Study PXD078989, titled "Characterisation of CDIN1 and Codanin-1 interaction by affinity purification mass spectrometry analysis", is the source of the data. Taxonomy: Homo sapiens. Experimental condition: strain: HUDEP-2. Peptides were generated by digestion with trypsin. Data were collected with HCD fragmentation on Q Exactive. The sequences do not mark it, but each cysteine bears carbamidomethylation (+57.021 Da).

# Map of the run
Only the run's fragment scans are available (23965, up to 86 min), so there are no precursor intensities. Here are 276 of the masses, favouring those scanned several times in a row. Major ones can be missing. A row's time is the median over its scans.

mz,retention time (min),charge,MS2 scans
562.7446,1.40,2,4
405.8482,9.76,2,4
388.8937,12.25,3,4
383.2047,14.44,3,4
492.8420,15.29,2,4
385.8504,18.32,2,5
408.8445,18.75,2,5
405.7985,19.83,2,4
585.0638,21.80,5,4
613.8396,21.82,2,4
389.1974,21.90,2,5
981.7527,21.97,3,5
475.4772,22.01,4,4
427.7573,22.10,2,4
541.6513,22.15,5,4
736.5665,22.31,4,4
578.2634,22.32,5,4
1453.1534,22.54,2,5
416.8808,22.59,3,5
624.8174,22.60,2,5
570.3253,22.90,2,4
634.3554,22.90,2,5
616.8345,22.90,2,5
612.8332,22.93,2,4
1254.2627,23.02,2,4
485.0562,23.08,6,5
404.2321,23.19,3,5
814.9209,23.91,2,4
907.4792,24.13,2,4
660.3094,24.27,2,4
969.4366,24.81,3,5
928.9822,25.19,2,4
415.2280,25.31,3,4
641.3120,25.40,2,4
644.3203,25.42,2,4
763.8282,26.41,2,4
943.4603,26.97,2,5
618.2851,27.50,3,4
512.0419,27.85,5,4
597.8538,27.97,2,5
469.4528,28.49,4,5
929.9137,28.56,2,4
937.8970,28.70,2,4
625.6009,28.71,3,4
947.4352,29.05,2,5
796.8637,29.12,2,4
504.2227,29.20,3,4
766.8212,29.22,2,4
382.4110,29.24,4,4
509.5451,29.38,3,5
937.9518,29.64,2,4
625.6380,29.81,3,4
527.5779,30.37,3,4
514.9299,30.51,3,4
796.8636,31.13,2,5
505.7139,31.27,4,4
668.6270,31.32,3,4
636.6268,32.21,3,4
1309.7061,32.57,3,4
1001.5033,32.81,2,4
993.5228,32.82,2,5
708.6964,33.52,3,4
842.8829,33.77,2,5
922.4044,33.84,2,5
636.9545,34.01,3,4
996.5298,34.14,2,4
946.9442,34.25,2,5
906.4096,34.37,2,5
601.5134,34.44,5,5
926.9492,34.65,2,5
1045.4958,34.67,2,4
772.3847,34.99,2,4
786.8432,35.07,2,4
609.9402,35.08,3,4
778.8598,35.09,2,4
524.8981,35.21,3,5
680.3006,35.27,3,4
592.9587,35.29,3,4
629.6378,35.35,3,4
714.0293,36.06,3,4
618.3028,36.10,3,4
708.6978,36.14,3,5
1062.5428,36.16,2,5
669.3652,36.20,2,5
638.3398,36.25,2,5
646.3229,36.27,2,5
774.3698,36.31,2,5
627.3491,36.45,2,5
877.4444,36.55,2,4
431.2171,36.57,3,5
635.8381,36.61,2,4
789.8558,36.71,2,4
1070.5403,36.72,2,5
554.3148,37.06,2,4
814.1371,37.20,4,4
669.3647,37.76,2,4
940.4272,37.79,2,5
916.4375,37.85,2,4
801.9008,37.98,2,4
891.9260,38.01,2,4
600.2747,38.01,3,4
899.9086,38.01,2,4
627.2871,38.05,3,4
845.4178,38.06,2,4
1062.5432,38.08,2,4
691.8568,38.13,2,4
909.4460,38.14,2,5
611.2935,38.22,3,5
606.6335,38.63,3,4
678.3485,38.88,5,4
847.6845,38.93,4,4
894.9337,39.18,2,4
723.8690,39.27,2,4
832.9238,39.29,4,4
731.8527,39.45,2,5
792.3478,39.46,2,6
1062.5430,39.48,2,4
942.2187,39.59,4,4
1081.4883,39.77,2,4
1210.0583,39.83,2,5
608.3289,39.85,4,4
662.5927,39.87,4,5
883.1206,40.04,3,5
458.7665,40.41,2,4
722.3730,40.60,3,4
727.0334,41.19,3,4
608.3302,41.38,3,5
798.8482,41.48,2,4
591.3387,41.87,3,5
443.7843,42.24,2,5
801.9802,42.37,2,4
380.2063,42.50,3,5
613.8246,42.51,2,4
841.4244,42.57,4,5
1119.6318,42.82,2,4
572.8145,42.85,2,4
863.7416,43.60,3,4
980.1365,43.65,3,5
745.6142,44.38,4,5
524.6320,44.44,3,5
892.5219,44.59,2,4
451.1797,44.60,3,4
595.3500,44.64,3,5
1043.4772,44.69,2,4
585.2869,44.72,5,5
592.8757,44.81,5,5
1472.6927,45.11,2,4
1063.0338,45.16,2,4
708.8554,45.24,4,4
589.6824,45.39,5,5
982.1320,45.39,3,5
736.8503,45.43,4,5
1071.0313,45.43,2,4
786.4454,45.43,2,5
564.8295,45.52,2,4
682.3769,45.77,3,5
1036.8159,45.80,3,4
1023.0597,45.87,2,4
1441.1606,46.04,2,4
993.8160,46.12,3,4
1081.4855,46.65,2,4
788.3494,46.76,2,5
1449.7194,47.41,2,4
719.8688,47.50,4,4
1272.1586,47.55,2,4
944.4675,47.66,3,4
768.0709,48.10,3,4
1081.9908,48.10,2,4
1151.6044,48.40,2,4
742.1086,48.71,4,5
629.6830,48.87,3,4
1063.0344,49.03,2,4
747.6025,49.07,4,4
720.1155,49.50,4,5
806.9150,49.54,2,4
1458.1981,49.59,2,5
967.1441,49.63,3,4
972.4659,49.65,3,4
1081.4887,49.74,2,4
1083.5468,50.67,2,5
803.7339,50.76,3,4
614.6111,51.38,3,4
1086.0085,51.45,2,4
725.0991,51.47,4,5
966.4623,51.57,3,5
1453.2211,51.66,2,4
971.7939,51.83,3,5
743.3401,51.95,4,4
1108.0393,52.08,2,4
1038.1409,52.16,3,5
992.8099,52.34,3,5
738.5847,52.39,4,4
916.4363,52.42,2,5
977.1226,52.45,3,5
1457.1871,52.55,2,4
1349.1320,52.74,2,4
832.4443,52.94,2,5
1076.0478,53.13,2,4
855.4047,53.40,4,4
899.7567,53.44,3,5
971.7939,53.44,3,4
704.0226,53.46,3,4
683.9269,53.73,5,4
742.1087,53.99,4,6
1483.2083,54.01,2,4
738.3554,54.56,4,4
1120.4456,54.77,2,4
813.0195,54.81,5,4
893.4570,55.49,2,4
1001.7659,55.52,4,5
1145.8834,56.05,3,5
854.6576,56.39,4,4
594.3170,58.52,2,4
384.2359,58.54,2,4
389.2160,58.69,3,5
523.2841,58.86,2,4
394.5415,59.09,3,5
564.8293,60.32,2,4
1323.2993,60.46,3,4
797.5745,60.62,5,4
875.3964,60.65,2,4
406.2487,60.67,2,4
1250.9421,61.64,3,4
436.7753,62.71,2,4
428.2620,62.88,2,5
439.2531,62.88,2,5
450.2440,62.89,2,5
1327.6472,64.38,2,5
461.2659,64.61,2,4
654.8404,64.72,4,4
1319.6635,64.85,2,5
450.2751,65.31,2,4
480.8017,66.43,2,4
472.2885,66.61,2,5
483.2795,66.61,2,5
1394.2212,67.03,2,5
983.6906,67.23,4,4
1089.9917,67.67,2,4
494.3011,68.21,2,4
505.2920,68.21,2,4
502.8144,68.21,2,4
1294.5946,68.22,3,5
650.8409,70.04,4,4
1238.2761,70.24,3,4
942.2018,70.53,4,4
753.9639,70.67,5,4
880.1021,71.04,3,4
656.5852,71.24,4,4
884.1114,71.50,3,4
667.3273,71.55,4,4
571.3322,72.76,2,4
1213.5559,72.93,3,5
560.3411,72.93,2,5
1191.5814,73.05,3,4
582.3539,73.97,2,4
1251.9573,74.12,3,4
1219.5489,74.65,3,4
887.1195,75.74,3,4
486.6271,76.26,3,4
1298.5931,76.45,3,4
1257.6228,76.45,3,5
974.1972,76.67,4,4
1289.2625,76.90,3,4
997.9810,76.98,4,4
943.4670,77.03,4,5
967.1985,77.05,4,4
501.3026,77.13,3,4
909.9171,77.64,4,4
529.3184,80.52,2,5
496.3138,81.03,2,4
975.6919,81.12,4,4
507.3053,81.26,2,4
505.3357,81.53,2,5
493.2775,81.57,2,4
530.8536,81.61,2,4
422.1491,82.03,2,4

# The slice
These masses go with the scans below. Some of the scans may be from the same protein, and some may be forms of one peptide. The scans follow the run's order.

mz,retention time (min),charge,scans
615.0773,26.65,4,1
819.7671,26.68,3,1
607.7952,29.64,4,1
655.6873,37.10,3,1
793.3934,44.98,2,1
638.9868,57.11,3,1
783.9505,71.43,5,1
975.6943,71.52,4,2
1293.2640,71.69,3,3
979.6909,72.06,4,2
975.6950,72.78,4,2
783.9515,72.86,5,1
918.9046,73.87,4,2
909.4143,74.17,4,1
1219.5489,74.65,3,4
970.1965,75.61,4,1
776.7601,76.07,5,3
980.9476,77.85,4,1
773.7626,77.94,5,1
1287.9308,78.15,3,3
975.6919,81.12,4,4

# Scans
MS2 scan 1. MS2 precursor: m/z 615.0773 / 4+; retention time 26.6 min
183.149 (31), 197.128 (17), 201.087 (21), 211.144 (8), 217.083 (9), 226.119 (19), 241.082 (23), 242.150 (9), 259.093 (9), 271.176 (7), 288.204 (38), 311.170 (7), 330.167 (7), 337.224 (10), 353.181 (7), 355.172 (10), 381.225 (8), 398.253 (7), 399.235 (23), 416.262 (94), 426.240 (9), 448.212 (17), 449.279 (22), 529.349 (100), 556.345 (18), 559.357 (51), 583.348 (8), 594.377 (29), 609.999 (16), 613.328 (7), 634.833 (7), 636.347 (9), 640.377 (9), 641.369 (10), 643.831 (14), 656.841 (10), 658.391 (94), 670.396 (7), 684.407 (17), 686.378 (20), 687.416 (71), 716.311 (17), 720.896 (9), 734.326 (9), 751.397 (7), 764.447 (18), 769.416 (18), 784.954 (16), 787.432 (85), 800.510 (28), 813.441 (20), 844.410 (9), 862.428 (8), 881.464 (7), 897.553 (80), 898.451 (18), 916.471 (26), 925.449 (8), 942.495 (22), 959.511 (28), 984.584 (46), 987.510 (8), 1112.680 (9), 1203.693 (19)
Sequences that fit:
  KVNTLQEEKSELAAEEEIQLR [almost certain, 99%]
From: Zinc finger and BTB domain-containing protein 24 (ZBTB24, O43167)
Explained peaks:
529.349 y4
416.262 y3
658.391 y5
787.432 y6
288.204 y2
916.471 y7
399.235 y3-17
241.082 internal EE-18
942.495 b8
201.087 internal AE
813.441 b7
769.416 y6-18
898.451 y7-18
556.345 b5
684.407 b6
643.831 b11^2
641.369 y5-17
640.377 y5-18
242.150 internal LQ
426.240 b4-17
217.083 internal SE
259.093 internal EE
925.449 b8-17
211.144 b2-17
987.510 y8
634.833 b11-18^2
398.253 y3-18
330.167 internal SEL
271.176 y2-17

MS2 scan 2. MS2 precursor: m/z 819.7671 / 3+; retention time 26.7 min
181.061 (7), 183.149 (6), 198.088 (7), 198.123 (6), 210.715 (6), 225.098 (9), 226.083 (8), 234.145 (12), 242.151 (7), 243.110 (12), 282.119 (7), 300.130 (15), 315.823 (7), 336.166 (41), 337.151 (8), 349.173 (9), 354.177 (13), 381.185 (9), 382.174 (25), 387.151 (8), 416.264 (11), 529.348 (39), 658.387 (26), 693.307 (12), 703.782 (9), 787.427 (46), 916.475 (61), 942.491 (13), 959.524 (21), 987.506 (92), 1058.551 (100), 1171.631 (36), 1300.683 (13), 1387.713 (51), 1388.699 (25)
The same neutral mass as scan 1, in a different charge state and at about the same time. The peaks in common include that scan's b8, y3, y4, y5, y6, y7 and y8.
Sequences that fit:
  KVNTLQEEKSELAAEEEIQLR [almost certain, 99%]
From: Zinc finger and BTB domain-containing protein 24 (ZBTB24, O43167)
Explained peaks:
1058.551 y9
987.506 y8
916.475 y7
1387.713 y12
787.427 y6
529.348 y4
1171.631 y10
658.387 y5
1300.683 y11
942.491 b8
416.264 y3
387.151 internal QEE
242.151 internal LQ

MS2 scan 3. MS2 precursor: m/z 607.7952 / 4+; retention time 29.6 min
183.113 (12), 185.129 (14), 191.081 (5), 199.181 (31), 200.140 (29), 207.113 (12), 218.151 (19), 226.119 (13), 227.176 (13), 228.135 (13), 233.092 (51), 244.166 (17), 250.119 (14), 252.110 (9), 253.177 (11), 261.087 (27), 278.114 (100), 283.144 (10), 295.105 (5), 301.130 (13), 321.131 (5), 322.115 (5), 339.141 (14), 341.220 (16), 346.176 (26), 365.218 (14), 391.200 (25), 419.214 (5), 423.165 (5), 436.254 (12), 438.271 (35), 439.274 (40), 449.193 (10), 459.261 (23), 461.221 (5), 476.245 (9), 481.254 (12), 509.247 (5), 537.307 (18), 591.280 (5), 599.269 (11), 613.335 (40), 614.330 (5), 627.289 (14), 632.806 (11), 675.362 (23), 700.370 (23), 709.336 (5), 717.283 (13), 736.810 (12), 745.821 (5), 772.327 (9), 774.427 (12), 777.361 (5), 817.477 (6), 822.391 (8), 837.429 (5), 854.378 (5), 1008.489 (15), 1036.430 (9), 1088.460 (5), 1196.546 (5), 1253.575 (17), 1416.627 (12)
Sequences that fit:
  YNLIAVSNHYGGMGGGHYTAFAK [almost certain, 99%]
From: Ubiquitin carboxyl-terminal hydrolase 15 (USP15, Q9Y4E8)
Explained peaks:
278.114 b2
200.140 y2-18
261.087 b2-17
391.200 b3
700.370 y6
218.151 y2
537.307 y5
1253.575 y13
341.220 internal NLI
1008.489 y10
250.119 a2
339.141 internal SNH
627.289 y13^2
365.218 y3
1416.627 y14
436.254 y4
183.113 y3^2
252.110 internal GGH
476.245 y9^2
777.361 y15^2
321.131 internal SNH-18
837.429 y7
1196.546 y12
419.214 y7^2

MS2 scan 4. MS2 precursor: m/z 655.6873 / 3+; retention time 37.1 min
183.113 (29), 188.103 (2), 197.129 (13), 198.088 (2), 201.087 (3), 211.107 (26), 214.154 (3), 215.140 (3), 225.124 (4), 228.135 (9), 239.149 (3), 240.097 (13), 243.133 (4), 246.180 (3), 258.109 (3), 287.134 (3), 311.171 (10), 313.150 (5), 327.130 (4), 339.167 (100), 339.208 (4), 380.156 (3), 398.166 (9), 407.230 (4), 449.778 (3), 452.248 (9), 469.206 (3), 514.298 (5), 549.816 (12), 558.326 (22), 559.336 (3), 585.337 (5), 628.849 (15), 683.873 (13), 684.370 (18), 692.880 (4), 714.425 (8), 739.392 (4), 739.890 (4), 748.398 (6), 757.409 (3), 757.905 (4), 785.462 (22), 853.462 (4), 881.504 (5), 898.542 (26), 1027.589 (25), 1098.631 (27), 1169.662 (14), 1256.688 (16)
Sequences that fit:
  ELTHLCLAKNPIGNTGVK [highly likely, 90%]
From: NACHT, LRR and PYD domains-containing protein 2 (NLRP2, Q9NX02)
Explained peaks:
1098.631 y11
1027.589 y10
549.816 y11^2
514.298 y10^2
225.124 b2-18
243.133 b2
853.462 y16-17^2
215.140 a2
246.180 y2

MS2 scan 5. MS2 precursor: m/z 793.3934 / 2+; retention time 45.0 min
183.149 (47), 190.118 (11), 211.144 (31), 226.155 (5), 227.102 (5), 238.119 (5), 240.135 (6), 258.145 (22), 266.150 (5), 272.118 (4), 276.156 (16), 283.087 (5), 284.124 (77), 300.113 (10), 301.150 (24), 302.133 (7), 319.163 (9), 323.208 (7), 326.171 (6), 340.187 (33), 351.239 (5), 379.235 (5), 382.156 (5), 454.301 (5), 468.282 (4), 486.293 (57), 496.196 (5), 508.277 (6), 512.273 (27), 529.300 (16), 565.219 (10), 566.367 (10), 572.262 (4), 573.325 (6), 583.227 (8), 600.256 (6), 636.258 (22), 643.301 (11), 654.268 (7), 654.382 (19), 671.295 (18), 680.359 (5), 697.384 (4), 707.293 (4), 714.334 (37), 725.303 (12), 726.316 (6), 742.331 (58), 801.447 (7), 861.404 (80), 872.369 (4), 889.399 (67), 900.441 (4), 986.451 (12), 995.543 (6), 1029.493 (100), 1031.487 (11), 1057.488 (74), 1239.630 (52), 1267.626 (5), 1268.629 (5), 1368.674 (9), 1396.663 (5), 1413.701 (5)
Sequences that fit:
  GGAATKAGQEDAPPSTK [about even, 60%]
  anything else [about even, 40%]
From: Testis-specific Y-encoded-like protein 4 (TSPYL4, Q9UJ04), if the peptide is right
Explained peaks:
1029.493 y10
1057.488 b12
512.273 y5-17
529.300 y5
986.451 b11

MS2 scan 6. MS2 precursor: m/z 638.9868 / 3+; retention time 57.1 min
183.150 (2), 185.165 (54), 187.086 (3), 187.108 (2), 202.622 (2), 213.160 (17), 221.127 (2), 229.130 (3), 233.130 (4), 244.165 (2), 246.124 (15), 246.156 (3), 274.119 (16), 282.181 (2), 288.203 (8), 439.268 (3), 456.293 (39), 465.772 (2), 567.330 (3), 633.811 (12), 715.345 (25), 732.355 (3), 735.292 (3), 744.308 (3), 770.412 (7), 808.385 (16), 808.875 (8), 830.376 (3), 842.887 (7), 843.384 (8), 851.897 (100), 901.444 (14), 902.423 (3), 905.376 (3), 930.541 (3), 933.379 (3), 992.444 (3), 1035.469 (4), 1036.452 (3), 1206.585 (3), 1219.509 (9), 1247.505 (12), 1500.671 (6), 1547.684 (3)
Sequences that fit:
  LVSWYTLMEGQEPIAR and a sodium ion in place of a proton (+21.982 Da), position not fixed by the fragments [highly likely, 90%]
From: Ubiquitin carboxyl-terminal hydrolase 15 (USP15, Q9Y4E8)
Explained peaks:
851.897 y14^2
185.165 a2
456.293 y4
715.345 y12^2
213.160 b2
808.385 y13^2
274.119 internal SW
246.124 internal SW-28
901.444 y15^2
633.811 y11^2
843.384 y14-17^2
842.887 y14-18^2
770.412 y7
1035.469 y9-17
567.330 y5-18
229.130 y2-17
439.268 y4-17
246.156 y2
187.108 internal VS
282.181 b3-18

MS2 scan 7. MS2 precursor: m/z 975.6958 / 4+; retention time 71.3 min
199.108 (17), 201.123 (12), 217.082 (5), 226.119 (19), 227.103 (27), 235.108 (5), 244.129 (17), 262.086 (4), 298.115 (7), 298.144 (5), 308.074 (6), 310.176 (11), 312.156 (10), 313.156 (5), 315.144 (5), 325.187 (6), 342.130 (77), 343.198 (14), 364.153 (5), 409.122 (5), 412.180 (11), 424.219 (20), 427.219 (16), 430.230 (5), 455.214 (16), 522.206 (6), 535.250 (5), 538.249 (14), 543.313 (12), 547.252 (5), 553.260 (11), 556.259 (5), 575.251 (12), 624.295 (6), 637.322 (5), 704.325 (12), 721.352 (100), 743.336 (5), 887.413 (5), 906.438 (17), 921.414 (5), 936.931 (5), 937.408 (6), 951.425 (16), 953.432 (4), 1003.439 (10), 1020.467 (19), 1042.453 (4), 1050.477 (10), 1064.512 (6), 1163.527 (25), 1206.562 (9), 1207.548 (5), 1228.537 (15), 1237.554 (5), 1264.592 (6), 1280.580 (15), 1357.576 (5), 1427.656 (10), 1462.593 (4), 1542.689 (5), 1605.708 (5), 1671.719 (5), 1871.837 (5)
Sequences that fit:
  DKVSLTCM[+15.9949]ITDFFPEDITVEWQWNGQPAENYK plus a sodium ion in place of a proton (+21.982 Da), site not determined [highly likely, 90%]
Explained peaks:
721.352 y6
342.130 internal PED
227.103 b2-17
1163.527 y19^2
424.219 y3
1020.467 y9
226.119 b2-18
906.438 y8
244.129 b2
455.214 internal PEDI
951.425 b8
1228.537 y20-17^2
1280.580 b11
343.198 b3
704.325 y6-17
543.313 b5
201.123 internal SL
553.260 y4
310.176 y2
412.180 internal PAEN
1427.656 b12
1050.477 y17^2
1003.439 y9-17
1206.562 y10
308.074 internal CM[+15.9949]
624.295 y5
1064.512 b9
522.206 internal LTCM[+15.9949]
325.187 b3-18
409.122 internal TCM[+15.9949]
556.259 internal PEDIT
315.144 internal WQ
535.250 y4-18
364.153 internal TDF
217.082 internal TD
1671.719 y13
1871.837 y15
430.230 b4
262.086 internal TC

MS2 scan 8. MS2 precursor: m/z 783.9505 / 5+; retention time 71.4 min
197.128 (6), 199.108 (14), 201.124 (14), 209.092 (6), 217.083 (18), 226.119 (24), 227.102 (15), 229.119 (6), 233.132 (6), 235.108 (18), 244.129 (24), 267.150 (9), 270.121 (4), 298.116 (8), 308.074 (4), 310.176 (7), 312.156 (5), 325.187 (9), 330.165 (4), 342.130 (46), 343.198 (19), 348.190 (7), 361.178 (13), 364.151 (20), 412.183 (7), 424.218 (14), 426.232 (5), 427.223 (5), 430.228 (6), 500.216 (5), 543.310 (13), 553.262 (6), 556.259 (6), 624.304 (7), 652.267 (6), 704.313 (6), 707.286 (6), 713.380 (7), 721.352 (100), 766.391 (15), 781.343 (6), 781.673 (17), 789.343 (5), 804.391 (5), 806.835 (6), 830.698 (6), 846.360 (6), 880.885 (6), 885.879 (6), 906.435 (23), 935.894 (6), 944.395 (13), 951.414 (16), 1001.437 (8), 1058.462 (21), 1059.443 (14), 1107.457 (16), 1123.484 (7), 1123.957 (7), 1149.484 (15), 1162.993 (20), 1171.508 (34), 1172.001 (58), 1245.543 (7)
Sequences that fit:
  DKVSLTCM[+15.9949]ITDFFPEDITVEWQWNGQPAENYK plus a calcium ion in place of two protons (+37.947 Da), site not determined [about even, 40%]
  anything else [about even, 60%]
Explained peaks:
721.352 y6
1172.001 y19^2 M+1
342.130 internal PED
1171.508 y19^2
244.129 b2
226.119 b2-18
906.435 y8
1058.462 y17^2
364.151 internal TDF
1162.993 y19-17^2
343.198 b3
217.083 internal TD
951.414 b8
227.102 b2-17
201.124 internal SL
424.218 y3
944.395 y15^2
361.178 y6^2
543.310 b5
325.187 b3-18
310.176 y2
624.304 y5
412.183 internal PAEN
704.313 y6-17
430.228 b4
553.262 y4
935.894 y15-17^2
556.259 internal PEDIT
229.119 internal DI
804.391 b7
312.156 internal ITD-18
308.074 internal CM[+15.9949]
330.165 internal ITD

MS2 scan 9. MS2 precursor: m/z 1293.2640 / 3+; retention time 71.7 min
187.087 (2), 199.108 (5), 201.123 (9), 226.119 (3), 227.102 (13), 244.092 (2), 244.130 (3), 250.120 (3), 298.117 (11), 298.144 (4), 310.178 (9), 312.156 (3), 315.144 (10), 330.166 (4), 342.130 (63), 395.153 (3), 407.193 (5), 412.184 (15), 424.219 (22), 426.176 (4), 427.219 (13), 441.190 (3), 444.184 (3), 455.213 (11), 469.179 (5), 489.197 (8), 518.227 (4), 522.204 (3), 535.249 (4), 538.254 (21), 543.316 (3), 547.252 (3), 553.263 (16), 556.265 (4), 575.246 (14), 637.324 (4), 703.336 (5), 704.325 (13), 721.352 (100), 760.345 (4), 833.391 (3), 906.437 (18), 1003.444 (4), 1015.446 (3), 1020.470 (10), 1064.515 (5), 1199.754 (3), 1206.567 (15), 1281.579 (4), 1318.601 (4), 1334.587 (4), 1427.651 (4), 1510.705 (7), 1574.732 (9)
Relative to scan 7, this peptide measures about 21.98 Da lighter. Shared peaks include that scan's b12, y2, y3, y4, y6, y8, y9 and y10.
Sequences that fit:
  DKVSLTCM[+15.9949]ITDFFPEDITVEWQWNGQPAENYK [highly likely, 90%]
Explained peaks:
721.352 y6
342.130 internal PED
424.219 y3
906.437 y8
553.263 y4
1206.567 y10
412.184 internal PAEN
575.246 internal PAENY
227.102 b2-17
704.325 y6-17
455.213 internal PEDI
315.144 internal WQ
1020.470 y9
310.178 y2
1574.732 b13
201.123 internal SL
489.197 internal FPED
407.193 y3-17
703.336 y6-18
1064.515 b9
1427.651 b12
330.166 internal ITD
535.249 y4-18
1003.444 y9-17
556.265 internal PEDIT
244.130 b2
312.156 internal ITD-18
543.316 b5
522.204 internal LTCM[+15.9949]
226.119 b2-18
244.092 internal EN

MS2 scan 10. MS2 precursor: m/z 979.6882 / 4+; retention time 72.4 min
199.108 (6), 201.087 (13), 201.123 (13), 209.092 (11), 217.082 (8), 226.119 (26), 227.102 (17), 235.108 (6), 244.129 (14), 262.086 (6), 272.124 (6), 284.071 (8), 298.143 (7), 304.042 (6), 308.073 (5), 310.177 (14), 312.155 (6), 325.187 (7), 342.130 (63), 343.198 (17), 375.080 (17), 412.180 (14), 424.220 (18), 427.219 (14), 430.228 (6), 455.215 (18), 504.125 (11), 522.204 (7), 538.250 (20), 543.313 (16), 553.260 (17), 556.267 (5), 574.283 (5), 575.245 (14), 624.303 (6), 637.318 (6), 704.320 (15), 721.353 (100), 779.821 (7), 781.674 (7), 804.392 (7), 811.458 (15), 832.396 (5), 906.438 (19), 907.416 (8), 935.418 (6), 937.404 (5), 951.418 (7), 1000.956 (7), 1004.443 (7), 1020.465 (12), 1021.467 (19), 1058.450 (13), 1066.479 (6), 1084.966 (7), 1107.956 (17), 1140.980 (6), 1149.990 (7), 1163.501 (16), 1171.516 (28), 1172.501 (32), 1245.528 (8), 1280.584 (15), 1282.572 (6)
Compared with scan 9, this peptide measures about 37.95 Da heavier. The peaks in common include scan 9's b2, b5, y2, y3, y4, y6, y8 and y9.
Sequences that fit:
  DKVSLTCM[+15.9949]ITDFFPEDITVEWQWNGQPAENYK with a potassium ion in place of a proton (+37.956 Da) (unlocalised) [highly likely, 90%]
Explained peaks:
721.353 y6
342.130 internal PED
1171.516 y19^2
226.119 b2-18
906.438 y8
455.215 internal PEDI
424.220 y3
553.260 y4
227.102 b2-17
343.198 b3
543.313 b5
1280.584 b11
704.320 y6-17
244.129 b2
412.180 internal PAEN
310.177 y2
575.245 internal PAENY
1058.450 y17^2
201.123 internal SL
201.087 internal AE
1020.465 y9
217.082 internal TD
1000.956 y16^2
522.204 internal LTCM[+15.9949]
325.187 b3-18
951.418 b8
804.392 b7
935.418 y15-18^2
1282.572 b21-18^2
262.086 internal TC
624.303 y5
430.228 b4
574.283 b10-18^2
308.073 internal CM[+15.9949]
832.396 y7-17

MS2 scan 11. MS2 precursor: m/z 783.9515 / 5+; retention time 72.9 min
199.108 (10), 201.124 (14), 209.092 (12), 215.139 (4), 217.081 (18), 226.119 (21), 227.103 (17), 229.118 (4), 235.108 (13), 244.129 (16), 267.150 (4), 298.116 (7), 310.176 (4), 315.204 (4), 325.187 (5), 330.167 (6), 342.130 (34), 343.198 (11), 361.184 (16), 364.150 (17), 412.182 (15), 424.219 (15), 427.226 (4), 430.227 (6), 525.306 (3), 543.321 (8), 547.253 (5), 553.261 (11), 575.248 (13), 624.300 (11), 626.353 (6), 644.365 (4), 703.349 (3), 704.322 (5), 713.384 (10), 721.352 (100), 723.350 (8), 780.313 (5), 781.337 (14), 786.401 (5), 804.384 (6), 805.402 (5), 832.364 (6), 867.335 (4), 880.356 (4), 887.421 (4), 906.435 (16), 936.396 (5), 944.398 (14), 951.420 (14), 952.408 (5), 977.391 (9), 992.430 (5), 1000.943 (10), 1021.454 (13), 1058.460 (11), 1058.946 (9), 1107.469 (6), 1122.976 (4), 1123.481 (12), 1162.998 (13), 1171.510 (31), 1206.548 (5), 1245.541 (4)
Same neutral mass as scan 10, at another charge and at about the same time. Shared peaks include that scan's y3, y4, y5, y6, y8, y16^2, y17^2 and y19^2.
Sequences that fit:
  DKVSLTCM[+15.9949]ITDFFPEDITVEWQWNGQPAENYK + a potassium ion in place of a proton (+37.956 Da) (site open) [highly likely, 90%]
Explained peaks:
721.352 y6
342.130 internal PED
1171.510 y19^2
226.119 b2-18
217.081 internal TD
227.103 b2-17
364.150 internal TDF
361.184 y6^2
244.129 b2
906.435 y8
412.182 internal PAEN
424.219 y3
944.398 y15^2
951.420 b8
201.124 internal SL
575.248 internal PAENY
1162.998 y19-17^2
624.300 y5
343.198 b3
1058.460 y17^2
553.261 y4
1000.943 y16^2
543.321 b5
626.353 b6-18
804.384 b7
330.167 internal ITD
430.227 b4
325.187 b3-18
704.322 y6-17
1206.548 y10
992.430 y16-17^2
310.176 y2
1122.976 y18^2
644.365 b6
215.139 internal LT
229.118 internal DI
315.204 a3
703.349 y6-18
525.306 b5-18

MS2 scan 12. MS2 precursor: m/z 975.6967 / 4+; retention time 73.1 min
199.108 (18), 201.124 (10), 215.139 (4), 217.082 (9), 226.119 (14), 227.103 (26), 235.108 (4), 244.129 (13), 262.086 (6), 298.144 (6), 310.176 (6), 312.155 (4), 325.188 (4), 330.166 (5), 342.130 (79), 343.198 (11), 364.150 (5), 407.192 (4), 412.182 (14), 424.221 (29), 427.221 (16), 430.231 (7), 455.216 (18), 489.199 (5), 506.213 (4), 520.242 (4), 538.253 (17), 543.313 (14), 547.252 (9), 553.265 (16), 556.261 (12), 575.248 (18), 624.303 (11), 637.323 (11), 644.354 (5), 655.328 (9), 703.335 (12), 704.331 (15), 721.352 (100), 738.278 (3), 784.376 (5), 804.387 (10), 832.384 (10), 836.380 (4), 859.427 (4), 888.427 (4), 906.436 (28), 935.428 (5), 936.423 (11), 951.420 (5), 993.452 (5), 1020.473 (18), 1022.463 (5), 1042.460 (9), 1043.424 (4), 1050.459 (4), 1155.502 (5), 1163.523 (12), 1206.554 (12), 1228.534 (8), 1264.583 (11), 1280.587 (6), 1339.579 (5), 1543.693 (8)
Same precursor as scan 7, but 2 min later. Recurring here: scan 7's y4, y5, y6, y8, y9, y10, y17^2 and y19^2.
Sequences that fit:
  DKVSLTCM[+15.9949]ITDFFPEDITVEWQWNGQPAENYK plus a sodium ion in place of a proton (+21.982 Da), site not determined [highly likely, 90%]
Explained peaks:
721.352 y6
342.130 internal PED
424.221 y3
906.436 y8
227.103 b2-17
1020.473 y9
575.248 internal PAENY
455.216 internal PEDI
553.265 y4
704.331 y6-17
543.313 b5
226.119 b2-18
412.182 internal PAEN
244.129 b2
1163.523 y19^2
556.261 internal PEDIT
703.335 y6-18
1206.554 y10
936.423 y15^2
343.198 b3
624.303 y5
832.384 y7-17
804.387 b7
201.124 internal SL
655.328 internal PEDITV
217.082 internal TD
1228.534 y20-17^2
430.231 b4
1280.587 b11
262.086 internal TC
310.176 y2
330.166 internal ITD
364.150 internal TDF
644.354 b6
951.420 b8
489.199 internal FPED
407.192 y3-17
888.427 y8-18
215.139 internal LT
325.188 b3-18
1050.459 y17^2
312.155 internal ITD-18
836.380 b14^2

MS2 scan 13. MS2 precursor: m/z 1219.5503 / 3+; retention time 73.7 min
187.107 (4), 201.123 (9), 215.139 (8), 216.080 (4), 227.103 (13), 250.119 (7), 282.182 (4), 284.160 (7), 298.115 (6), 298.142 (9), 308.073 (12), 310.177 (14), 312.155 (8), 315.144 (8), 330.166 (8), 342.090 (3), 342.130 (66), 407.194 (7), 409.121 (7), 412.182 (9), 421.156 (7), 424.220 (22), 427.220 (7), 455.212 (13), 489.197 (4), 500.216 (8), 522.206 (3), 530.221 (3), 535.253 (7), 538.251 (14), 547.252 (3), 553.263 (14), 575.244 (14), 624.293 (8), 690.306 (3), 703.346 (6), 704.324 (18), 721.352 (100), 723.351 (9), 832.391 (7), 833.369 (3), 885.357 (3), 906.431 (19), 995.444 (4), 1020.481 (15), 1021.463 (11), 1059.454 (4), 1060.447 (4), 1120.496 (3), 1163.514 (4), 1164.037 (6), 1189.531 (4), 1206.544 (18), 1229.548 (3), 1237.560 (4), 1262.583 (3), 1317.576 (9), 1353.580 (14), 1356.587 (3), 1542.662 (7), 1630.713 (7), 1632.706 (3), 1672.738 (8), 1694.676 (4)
Sequences that fit:
  VSLTCM[+15.9949]ITDFFPEDITVEWQWNGQPAENYK, carrying a sodium ion in place of a proton (+21.982 Da) at an undetermined site [about even, 40%]
  anything else [about even, 60%]
Explained peaks:
721.352 y6
342.130 internal PED
424.220 y3
906.431 y8
704.324 y6-17
1206.544 y10
1020.481 y9
553.263 y4
310.177 y2
575.244 internal PAENY
1353.580 b11
227.103 internal PE
455.212 internal PEDI
308.073 internal CM[+15.9949]
412.182 internal PAEN
298.142 internal PAE
201.123 internal SL
1317.576 y11-17
624.293 y5
315.144 internal WQ
312.155 internal DIT-18
215.139 internal LT
330.166 internal DIT
832.391 y7-17
407.194 y3-17
535.253 y4-18
1630.713 b14-64
409.121 internal TCM[+15.9949]
421.156 internal CM[+15.9949]I
703.346 y6-18
995.444 b9-64
489.197 internal FPED
282.182 b3-18
187.107 b2
1059.454 b9
1189.531 y10-17
1694.676 b14
522.206 internal LTCM[+15.9949]
1632.706 y13-17
690.306 b6-18

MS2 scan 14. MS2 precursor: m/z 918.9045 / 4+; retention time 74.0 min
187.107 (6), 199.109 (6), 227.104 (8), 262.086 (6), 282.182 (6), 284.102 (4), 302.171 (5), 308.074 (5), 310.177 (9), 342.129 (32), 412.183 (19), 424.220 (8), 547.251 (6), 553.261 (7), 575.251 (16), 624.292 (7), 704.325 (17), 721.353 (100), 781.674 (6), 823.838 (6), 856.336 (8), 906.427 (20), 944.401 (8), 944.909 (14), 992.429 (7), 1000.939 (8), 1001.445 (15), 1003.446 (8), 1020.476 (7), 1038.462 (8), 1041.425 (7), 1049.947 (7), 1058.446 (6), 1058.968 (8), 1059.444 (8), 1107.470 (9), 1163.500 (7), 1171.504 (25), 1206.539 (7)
Sequences that fit:
  VSLTCM[+15.9949]ITDFFPEDITVEWQWNGQPAENYK plus a calcium ion in place of two protons (+37.947 Da), site not determined [about even, 40%]
  anything else [about even, 60%]
Explained peaks:
721.353 y6
342.129 internal PED
1171.504 y19^2
906.427 y8
412.183 internal PAEN
704.325 y6-17
1001.445 y16^2 M+1
944.909 y15^2 M+1
310.177 y2
227.104 internal PE
944.401 y15^2
424.220 y3
1003.446 y9-17
1000.939 y16^2
624.292 y5
992.429 y16-17^2
1049.947 y17-17^2
1206.539 y10
1020.476 y9
553.261 y4
282.182 b3-18
1058.446 y17^2
262.086 internal TC
199.109 internal PE-28
187.107 b2
302.171 internal SLT
308.074 internal CM[+15.9949]

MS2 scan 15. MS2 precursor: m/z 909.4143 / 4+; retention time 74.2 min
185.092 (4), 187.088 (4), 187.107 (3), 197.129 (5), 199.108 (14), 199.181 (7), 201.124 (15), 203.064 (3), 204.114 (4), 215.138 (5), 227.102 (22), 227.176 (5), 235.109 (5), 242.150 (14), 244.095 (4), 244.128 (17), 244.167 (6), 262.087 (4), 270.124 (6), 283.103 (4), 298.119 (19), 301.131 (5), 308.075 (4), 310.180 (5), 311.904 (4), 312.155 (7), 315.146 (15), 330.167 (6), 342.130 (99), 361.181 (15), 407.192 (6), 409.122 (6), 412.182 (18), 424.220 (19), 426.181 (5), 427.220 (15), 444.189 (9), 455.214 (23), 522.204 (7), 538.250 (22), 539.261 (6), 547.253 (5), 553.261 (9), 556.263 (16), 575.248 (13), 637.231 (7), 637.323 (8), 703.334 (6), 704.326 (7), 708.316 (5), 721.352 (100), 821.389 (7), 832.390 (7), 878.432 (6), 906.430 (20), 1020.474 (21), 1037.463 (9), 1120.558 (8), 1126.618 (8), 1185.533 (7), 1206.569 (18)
Relative to scan 9, the neutral mass is about 243.14 Da lighter. Recurring here: that scan's y2, y3, y4, y6, y8, y9 and y10. Shifted by that mass: scan 9's b9 to 821.389 (b7 here).
Sequences that fit:
  VSLTCM[+15.9949]ITDFFPEDITVEWQWNGQPAENYK [highly likely, 90%]
Explained peaks:
721.352 y6
342.130 internal PED
455.214 internal PEDI
1020.474 y9
906.430 y8
424.220 y3
1206.569 y10
412.182 internal PAEN
556.263 internal PEDIT
361.181 y6^2
575.248 internal PAENY
553.261 y4
444.189 internal EWQ
1037.463 b9
312.155 internal ITD-18
704.326 y6-17
522.204 internal LTCM[+15.9949]
821.389 b7
832.390 y7-17
407.192 y3-17
409.122 internal TCM[+15.9949]
330.167 internal ITD
703.334 y6-18
310.180 y2
708.316 b6
187.107 b2

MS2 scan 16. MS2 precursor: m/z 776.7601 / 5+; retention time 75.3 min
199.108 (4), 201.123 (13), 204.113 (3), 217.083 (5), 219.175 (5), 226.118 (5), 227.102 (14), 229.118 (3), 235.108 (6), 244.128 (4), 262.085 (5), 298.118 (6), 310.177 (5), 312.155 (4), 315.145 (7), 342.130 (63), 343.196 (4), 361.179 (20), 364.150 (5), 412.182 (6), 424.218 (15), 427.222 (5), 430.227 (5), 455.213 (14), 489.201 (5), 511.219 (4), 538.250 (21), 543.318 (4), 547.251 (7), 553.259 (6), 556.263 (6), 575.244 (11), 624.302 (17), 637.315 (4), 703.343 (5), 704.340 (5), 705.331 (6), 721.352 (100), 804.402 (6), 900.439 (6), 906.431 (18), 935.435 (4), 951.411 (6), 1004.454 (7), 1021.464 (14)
Sequences that fit:
  DKVSLTCM[+15.9949]ITDFFPEDITVEWQWN[+0.9840]GQPAENYK with an M+1 precursor [highly likely, 85%]
  anything else [less likely, 15%]
Explained peaks:
721.352 y6
342.130 internal PED
361.179 y6^2
906.431 y8
624.302 y5
424.218 y3
1021.464 y9
227.102 b2-17
455.213 internal PEDI
201.123 internal SL
575.244 internal PAENY
315.145 internal WQ
556.263 internal PEDIT
412.182 internal PAEN
705.331 b12-18^2
951.411 b8
804.402 b7
553.259 y4
226.118 b2-18
310.177 y2
430.227 b4
364.150 internal TDF
262.085 internal TC
217.083 internal TD
703.343 y6-18
489.201 internal FPED
543.318 b5
343.196 b3
244.128 b2
511.219 internal TDFF
229.118 internal DI

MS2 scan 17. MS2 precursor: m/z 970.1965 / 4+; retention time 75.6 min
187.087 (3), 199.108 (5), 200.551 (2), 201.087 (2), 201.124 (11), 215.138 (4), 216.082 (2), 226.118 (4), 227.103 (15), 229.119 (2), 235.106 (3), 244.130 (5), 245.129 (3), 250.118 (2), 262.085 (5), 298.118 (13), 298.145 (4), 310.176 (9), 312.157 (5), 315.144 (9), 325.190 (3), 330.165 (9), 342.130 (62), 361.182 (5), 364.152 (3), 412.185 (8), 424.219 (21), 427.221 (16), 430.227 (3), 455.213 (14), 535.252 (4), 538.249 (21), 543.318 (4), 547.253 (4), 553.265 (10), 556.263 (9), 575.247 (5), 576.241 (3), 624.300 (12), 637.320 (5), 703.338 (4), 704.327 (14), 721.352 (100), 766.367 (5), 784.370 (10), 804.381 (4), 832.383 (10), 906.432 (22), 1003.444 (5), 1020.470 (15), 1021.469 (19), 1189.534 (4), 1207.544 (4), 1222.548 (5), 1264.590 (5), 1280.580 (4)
The same neutral mass as scan 9, in a different charge state, but 4 min later. Recurring here: scan 9's b2, b5, y2, y3, y4, y6, y8 and y9.
Sequences that fit:
  DKVSLTCM[+15.9949]ITDFFPEDITVEWQWNGQPAENYK [more likely than not, 80%]
  DKVSLTCMITDFFPEDITVEWQW[+15.9949]NGQPAENYK [less likely, 5%]
The site of the modification is ambiguous.
Explained peaks under the best match:
721.352 y6
342.130 internal PED
906.432 y8
424.219 y3
227.103 b2-17
1020.470 y9
455.213 internal PEDI
704.327 y6-17
624.300 y5
201.124 internal SL
832.383 y7-17
553.265 y4
556.263 internal PEDIT
315.144 internal WQ
310.176 y2
330.165 internal ITD
412.185 internal PAEN
262.085 internal TC
312.157 internal ITD-18
575.247 internal PAENY
1003.444 y9-17
361.182 y6^2
244.130 b2
535.252 y4-18
1280.580 b11
543.318 b5
703.338 y6-18
1189.534 y10-17
226.118 b2-18
215.138 internal LT
804.381 b7
430.227 b4
364.152 internal TDF
325.190 b3-18
245.129 internal FP
201.087 internal AE
229.119 internal DI

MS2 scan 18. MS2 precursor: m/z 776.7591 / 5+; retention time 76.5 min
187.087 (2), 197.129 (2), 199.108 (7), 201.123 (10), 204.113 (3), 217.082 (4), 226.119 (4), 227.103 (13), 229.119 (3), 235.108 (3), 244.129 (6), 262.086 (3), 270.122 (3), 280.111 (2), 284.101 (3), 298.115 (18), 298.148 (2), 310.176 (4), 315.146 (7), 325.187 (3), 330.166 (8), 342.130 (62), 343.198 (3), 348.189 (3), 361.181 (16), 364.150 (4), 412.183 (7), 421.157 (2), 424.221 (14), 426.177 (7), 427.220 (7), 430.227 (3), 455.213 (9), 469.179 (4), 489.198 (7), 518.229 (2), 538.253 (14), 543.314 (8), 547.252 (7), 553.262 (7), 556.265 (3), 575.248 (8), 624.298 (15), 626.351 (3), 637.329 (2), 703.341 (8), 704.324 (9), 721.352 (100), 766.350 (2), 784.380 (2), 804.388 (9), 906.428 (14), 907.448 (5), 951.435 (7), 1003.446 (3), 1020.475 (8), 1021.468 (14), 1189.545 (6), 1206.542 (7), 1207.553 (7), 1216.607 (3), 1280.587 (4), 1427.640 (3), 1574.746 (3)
Sequences that fit:
  DKVSLTCM[+15.9949]ITDFFPEDITVEWQWN[+0.9840]GQPAENYK with an M+1 precursor [about even, 40%]
  DKVSLTCM[+15.9949]ITDFFPEDITVEWQWNGQPAENYK with an M+2 precursor [about even, 40%]
  DKVSLTCM[+15.9949]ITDFFPEDITVEWQ[+0.9840]WNGQPAENYK with an M+1 precursor [less likely, 5%]
A deamidated peptide is hard to tell from a heavier isotope of the unmodified one.
Explained peaks under the best match:
721.352 y6
342.130 internal PED
361.181 y6^2
624.298 y5
906.428 y8
1021.468 y9
424.221 y3
227.103 b2-17
201.123 internal SL
455.213 internal PEDI
704.324 y6-17
804.388 b7
330.166 internal ITD
575.248 internal PAENY
703.341 y6-18
543.314 b5
553.262 y4
1207.553 y10
412.183 internal PAEN
489.198 internal FPED
951.435 b8
315.146 internal WQ
1189.545 y10-18
244.129 b2
217.082 internal TD
310.176 y2
226.119 b2-18
1280.587 b11
364.150 internal TDF
343.198 b3
556.265 internal PEDIT
262.086 internal TC
1574.746 b13
1427.640 b12
325.187 b3-18
1003.446 y9-18
430.227 b4
229.119 internal DI
626.351 b6-18
421.157 internal CM[+15.9949]I

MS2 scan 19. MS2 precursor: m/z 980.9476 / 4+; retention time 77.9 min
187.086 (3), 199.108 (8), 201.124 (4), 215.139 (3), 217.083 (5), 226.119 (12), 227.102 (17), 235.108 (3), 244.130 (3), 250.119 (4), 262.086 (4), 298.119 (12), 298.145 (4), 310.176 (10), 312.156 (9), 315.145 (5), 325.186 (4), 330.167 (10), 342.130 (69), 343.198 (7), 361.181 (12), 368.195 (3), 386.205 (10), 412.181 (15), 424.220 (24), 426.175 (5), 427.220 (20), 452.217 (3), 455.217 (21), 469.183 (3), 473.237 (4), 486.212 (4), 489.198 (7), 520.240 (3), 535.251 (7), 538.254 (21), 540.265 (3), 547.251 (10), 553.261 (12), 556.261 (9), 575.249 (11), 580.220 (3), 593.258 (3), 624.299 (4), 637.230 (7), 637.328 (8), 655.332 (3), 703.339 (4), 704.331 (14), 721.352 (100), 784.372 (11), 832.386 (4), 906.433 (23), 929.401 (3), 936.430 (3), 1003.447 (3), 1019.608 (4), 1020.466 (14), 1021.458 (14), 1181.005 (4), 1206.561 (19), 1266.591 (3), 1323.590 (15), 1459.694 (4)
Sequences that fit:
  DK[+43.0058]VSLTCM[+15.9949]ITDFFPEDITVEWQWNGQPAENYK [less likely, 20%]
  [+43.0058]-DKVSLTCM[+15.9949]ITDFFPEDITVEWQWNGQPAENYK [less likely, 10%]
  anything else [more likely than not, 70%]
The site of the modification is ambiguous.
Explained peaks under the best match:
721.352 y6
342.130 internal PED
424.220 y3
906.433 y8
455.217 internal PEDI
1206.561 y10
227.102 internal PE
412.181 internal PAEN
1323.590 b11
1020.466 y9
704.331 y6-17
226.119 internal QP
553.261 y4
361.181 y6^2
575.249 internal PAENY
310.176 y2
330.167 internal ITD
386.205 b3
556.261 internal PEDIT
312.156 internal ITD-18
199.108 internal PE-28
489.198 internal FPED
535.251 y4-18
217.083 internal TD
315.145 internal WQ
624.299 y5
201.124 internal SL
473.237 b4
703.339 y6-18
832.386 y7-17
486.212 internal QWNG
262.086 internal TC
655.332 internal PEDITV
368.195 b3-18
1003.447 y9-17
215.139 internal LT

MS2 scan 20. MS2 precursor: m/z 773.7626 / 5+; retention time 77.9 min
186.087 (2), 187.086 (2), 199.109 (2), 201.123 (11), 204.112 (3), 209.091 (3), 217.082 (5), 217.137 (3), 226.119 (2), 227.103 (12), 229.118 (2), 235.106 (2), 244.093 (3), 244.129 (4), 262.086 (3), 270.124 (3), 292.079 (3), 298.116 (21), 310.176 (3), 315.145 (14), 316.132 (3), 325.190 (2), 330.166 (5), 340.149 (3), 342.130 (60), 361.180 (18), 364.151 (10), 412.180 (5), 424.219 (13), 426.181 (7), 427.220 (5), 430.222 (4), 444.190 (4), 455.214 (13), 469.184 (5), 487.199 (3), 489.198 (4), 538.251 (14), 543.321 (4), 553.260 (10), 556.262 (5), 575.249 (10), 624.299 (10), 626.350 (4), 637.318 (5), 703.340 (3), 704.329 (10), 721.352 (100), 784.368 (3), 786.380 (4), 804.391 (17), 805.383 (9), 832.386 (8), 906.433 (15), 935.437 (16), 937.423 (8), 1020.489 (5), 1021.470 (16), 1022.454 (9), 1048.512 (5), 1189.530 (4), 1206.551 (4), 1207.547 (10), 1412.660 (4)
Sequences that fit:
  DKVSLTCMITDFFPEDITVEWQWNGQPAENYK with an M+3 precursor [about even, 55%]
  DKVSLTCMITDFFPEDITVEWQWN[+0.9840]GQPAENYK with an M+2 precursor [less likely, 30%]
A deamidated peptide is hard to tell from a heavier isotope of the unmodified one.
Explained peaks under the best match:
721.352 y6
342.130 internal PED
361.180 y6^2
804.391 b7
935.437 b8
906.433 y8
315.145 internal WQ
424.219 y3
455.214 internal PEDI
227.103 b2-17
201.123 internal SL
1207.547 y10 M+1
364.151 internal TDF
553.260 y4
575.249 internal PAENY
624.299 y5
704.329 y6-17
832.386 y7-17
556.262 internal PEDIT
330.166 internal ITD
412.180 internal PAEN
1048.512 b9
217.082 internal TD
489.198 internal FPED
444.190 internal EWQ
244.129 b2
1206.551 y10
543.321 b5
1189.530 y10-17
1412.660 b23-18^2
626.350 b6-18
786.380 b7-18
703.340 y6-18
244.093 internal EN
310.176 y2
262.086 internal TC
292.079 internal CM
325.190 b3-18
226.119 b2-18
229.118 internal DI
186.087 internal GQ

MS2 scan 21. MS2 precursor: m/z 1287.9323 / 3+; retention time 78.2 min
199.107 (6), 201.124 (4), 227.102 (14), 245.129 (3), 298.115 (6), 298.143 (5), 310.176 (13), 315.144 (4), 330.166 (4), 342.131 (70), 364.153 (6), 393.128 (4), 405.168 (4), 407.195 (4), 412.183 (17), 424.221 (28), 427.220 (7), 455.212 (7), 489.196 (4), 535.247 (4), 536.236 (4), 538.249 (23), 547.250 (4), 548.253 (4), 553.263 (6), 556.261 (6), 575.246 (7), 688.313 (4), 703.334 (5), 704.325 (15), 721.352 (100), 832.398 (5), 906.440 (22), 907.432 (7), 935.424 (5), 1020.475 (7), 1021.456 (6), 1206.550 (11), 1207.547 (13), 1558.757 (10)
Relative to scan 9, this peptide measures about 16.00 Da lighter. Shared peaks include scan 9's y2, y3, y4, y6, y8, y9 and y10. Shifted by that mass: scan 9's b13 to 1558.757.
Sequences that fit:
  DKVSLTCMITDFFPEDITVEWQWNGQPAENYK [highly likely, 90%]
Explained peaks:
721.352 y6
342.131 internal PED
424.221 y3
906.440 y8
412.183 internal PAEN
704.325 y6-17
227.102 b2-17
1207.547 y10 M+1
310.176 y2
1206.550 y10
1558.757 b13
575.246 internal PAENY
455.212 internal PEDI
1020.475 y9
556.261 internal PEDIT
364.153 internal TDF
553.263 y4
832.398 y7-17
703.334 y6-18
935.424 b8
535.247 y4-18
536.236 y4-17
201.124 internal SL
393.128 internal TCM
407.195 y3-17
489.196 internal FPED
315.144 internal WQ
330.166 internal ITD
245.129 internal FP

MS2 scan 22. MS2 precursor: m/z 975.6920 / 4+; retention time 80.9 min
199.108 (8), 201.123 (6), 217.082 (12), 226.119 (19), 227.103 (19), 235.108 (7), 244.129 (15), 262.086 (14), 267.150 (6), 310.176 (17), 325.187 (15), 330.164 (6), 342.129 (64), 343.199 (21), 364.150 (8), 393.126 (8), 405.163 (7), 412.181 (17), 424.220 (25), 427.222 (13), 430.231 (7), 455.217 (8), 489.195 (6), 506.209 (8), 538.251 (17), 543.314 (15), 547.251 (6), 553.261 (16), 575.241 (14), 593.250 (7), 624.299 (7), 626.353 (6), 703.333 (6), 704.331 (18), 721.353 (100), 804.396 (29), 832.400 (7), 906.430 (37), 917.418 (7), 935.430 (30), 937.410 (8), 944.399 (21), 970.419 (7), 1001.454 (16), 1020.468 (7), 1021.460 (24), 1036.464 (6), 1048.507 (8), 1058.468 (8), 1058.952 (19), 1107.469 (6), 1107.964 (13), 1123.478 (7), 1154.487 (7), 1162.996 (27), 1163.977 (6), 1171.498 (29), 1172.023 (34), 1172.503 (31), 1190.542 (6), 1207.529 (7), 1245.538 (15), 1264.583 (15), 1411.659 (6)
Relative to scan 11, the neutral mass is about 15.98 Da lighter. The peaks in common include scan 11's y3, y4, y5, y6, y8, y15^2, y17^2 and y19^2. Moved by the same mass: that scan's b8 to 935.430.
Sequences that fit:
  DKVSLTCMITDFFPEDITVEWQWNGQPAENYK and a potassium ion in place of a proton (+37.956 Da), position not fixed by the fragments [highly likely, 90%]
Explained peaks:
721.353 y6
342.129 internal PED
906.430 y8
935.430 b8
1171.498 y19^2
804.396 b7
1162.996 y19-17^2
424.220 y3
343.199 b3
944.399 y15^2
226.119 b2-18
227.103 b2-17
704.331 y6-17
412.181 internal PAEN
310.176 y2
553.261 y4
244.129 b2
1264.583 b11
543.314 b5
325.187 b3-18
262.086 internal TC
217.082 internal TD
393.126 internal TCM
1058.468 y17^2
364.150 internal TDF
506.209 internal LTCM
1048.507 b9
1020.468 y9
917.418 b8-18
430.231 b4
624.299 y5
832.400 y7-17
405.163 internal CMI
703.333 y6-18
330.164 internal ITD
1190.542 b20^2
201.123 internal SL
1411.659 b12
489.195 internal FPED
626.353 b6-18

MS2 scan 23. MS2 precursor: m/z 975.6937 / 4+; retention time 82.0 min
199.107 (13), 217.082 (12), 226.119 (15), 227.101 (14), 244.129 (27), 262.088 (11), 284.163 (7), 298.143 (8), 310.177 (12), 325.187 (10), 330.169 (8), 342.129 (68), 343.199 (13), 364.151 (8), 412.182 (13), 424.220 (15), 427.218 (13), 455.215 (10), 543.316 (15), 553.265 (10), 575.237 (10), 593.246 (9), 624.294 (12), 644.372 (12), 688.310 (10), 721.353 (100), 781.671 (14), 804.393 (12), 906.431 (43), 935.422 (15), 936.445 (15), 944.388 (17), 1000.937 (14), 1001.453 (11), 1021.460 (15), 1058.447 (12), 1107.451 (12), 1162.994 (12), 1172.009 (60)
Sequences that fit:
  DKVSLTCMITDFFPEDITVEWQWNGQPAENYK with a calcium ion in place of two protons (+37.947 Da); the site is not settled [about even, 40%]
  anything else [about even, 60%]
Explained peaks:
721.353 y6
342.129 internal PED
906.431 y8
244.129 b2
944.388 y15^2
424.220 y3
543.316 b5
226.119 b2-18
935.422 b8
227.101 b2-17
1000.937 y16^2
343.199 b3
412.182 internal PAEN
1162.994 y19-17^2
644.372 b6
804.393 b7
1058.447 y17^2
310.177 y2
624.294 y5
217.082 internal TD
262.088 internal TC
325.187 b3-18
553.265 y4
455.215 internal PEDI
364.151 internal TDF
330.169 internal ITD

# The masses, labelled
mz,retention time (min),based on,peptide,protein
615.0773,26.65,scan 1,KVNTLQEEKSELAAEEEIQLR,ZBTB24
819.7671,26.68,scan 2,KVNTLQEEKSELAAEEEIQLR,ZBTB24
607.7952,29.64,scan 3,YNLIAVSNHYGGMGGGHYTAFAK,USP15
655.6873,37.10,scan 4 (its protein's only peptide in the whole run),ELTHLCLAKNPIGNTGVK,NLRP2 (rests on one peptide)
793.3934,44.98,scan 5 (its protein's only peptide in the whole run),GGAATKAGQEDAPPSTK (uncertain),"TSPYL4, if the peptide is right (rests on one peptide)"
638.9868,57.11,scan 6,LVSWYTLMEGQEPIAR with a sodium ion in place of a proton (+21.982 Da) (unlocalised),USP15
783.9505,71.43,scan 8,"DKVSLTCM[+15.9949]ITDFFPEDITVEWQWNGQPAENYK, carrying a calcium ion in place of two protons (+37.947 Da) at an undetermined site (only a guess)",-
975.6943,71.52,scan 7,DKVSLTCM[+15.9949]ITDFFPEDITVEWQWNGQPAENYK with a sodium ion in place of a proton (+21.982 Da) (unlocalised),-
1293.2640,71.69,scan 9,DKVSLTCM[+15.9949]ITDFFPEDITVEWQWNGQPAENYK,-
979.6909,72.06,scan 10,DKVSLTCM[+15.9949]ITDFFPEDITVEWQWNGQPAENYK with a potassium ion in place of a proton (+37.956 Da) (unlocalised),-
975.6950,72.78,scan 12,"DKVSLTCM[+15.9949]ITDFFPEDITVEWQWNGQPAENYK plus a sodium ion in place of a proton (+21.982 Da), site not determined",-
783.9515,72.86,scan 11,DKVSLTCM[+15.9949]ITDFFPEDITVEWQWNGQPAENYK with a potassium ion in place of a proton (+37.956 Da); the site is not settled,-
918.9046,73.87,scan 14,"VSLTCM[+15.9949]ITDFFPEDITVEWQWNGQPAENYK, carrying a calcium ion in place of two protons (+37.947 Da) at an undetermined site (only a guess)",-
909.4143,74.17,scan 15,VSLTCM[+15.9949]ITDFFPEDITVEWQWNGQPAENYK,-
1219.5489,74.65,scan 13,VSLTCM[+15.9949]ITDFFPEDITVEWQWNGQPAENYK with a sodium ion in place of a proton (+21.982 Da) (unlocalised) (only a guess),-
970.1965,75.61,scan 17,DKVSLTCM[+15.9949]ITDFFPEDITVEWQWNGQPAENYK (site uncertain),-
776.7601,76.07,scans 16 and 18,DKVSLTCM[+15.9949]ITDFFPEDITVEWQWN[+0.9840]GQPAENYK with an M+1 precursor,-
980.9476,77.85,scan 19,DK[+43.0058]VSLTCM[+15.9949]ITDFFPEDITVEWQWNGQPAENYK (only a guess),-
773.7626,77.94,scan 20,DKVSLTCMITDFFPEDITVEWQWNGQPAENYK with an M+3 precursor (uncertain),-
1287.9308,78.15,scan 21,DKVSLTCMITDFFPEDITVEWQWNGQPAENYK,-
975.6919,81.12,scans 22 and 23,"DKVSLTCMITDFFPEDITVEWQWNGQPAENYK plus a potassium ion in place of a proton (+37.956 Da), site not determined",-

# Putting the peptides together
- Scans 3 and 6: 2 peptides of Ubiquitin carboxyl-terminal hydrolase 15 (USP15, Q9Y4E8). These scans cover residues 100-115 and 875-897 of its 981 residues.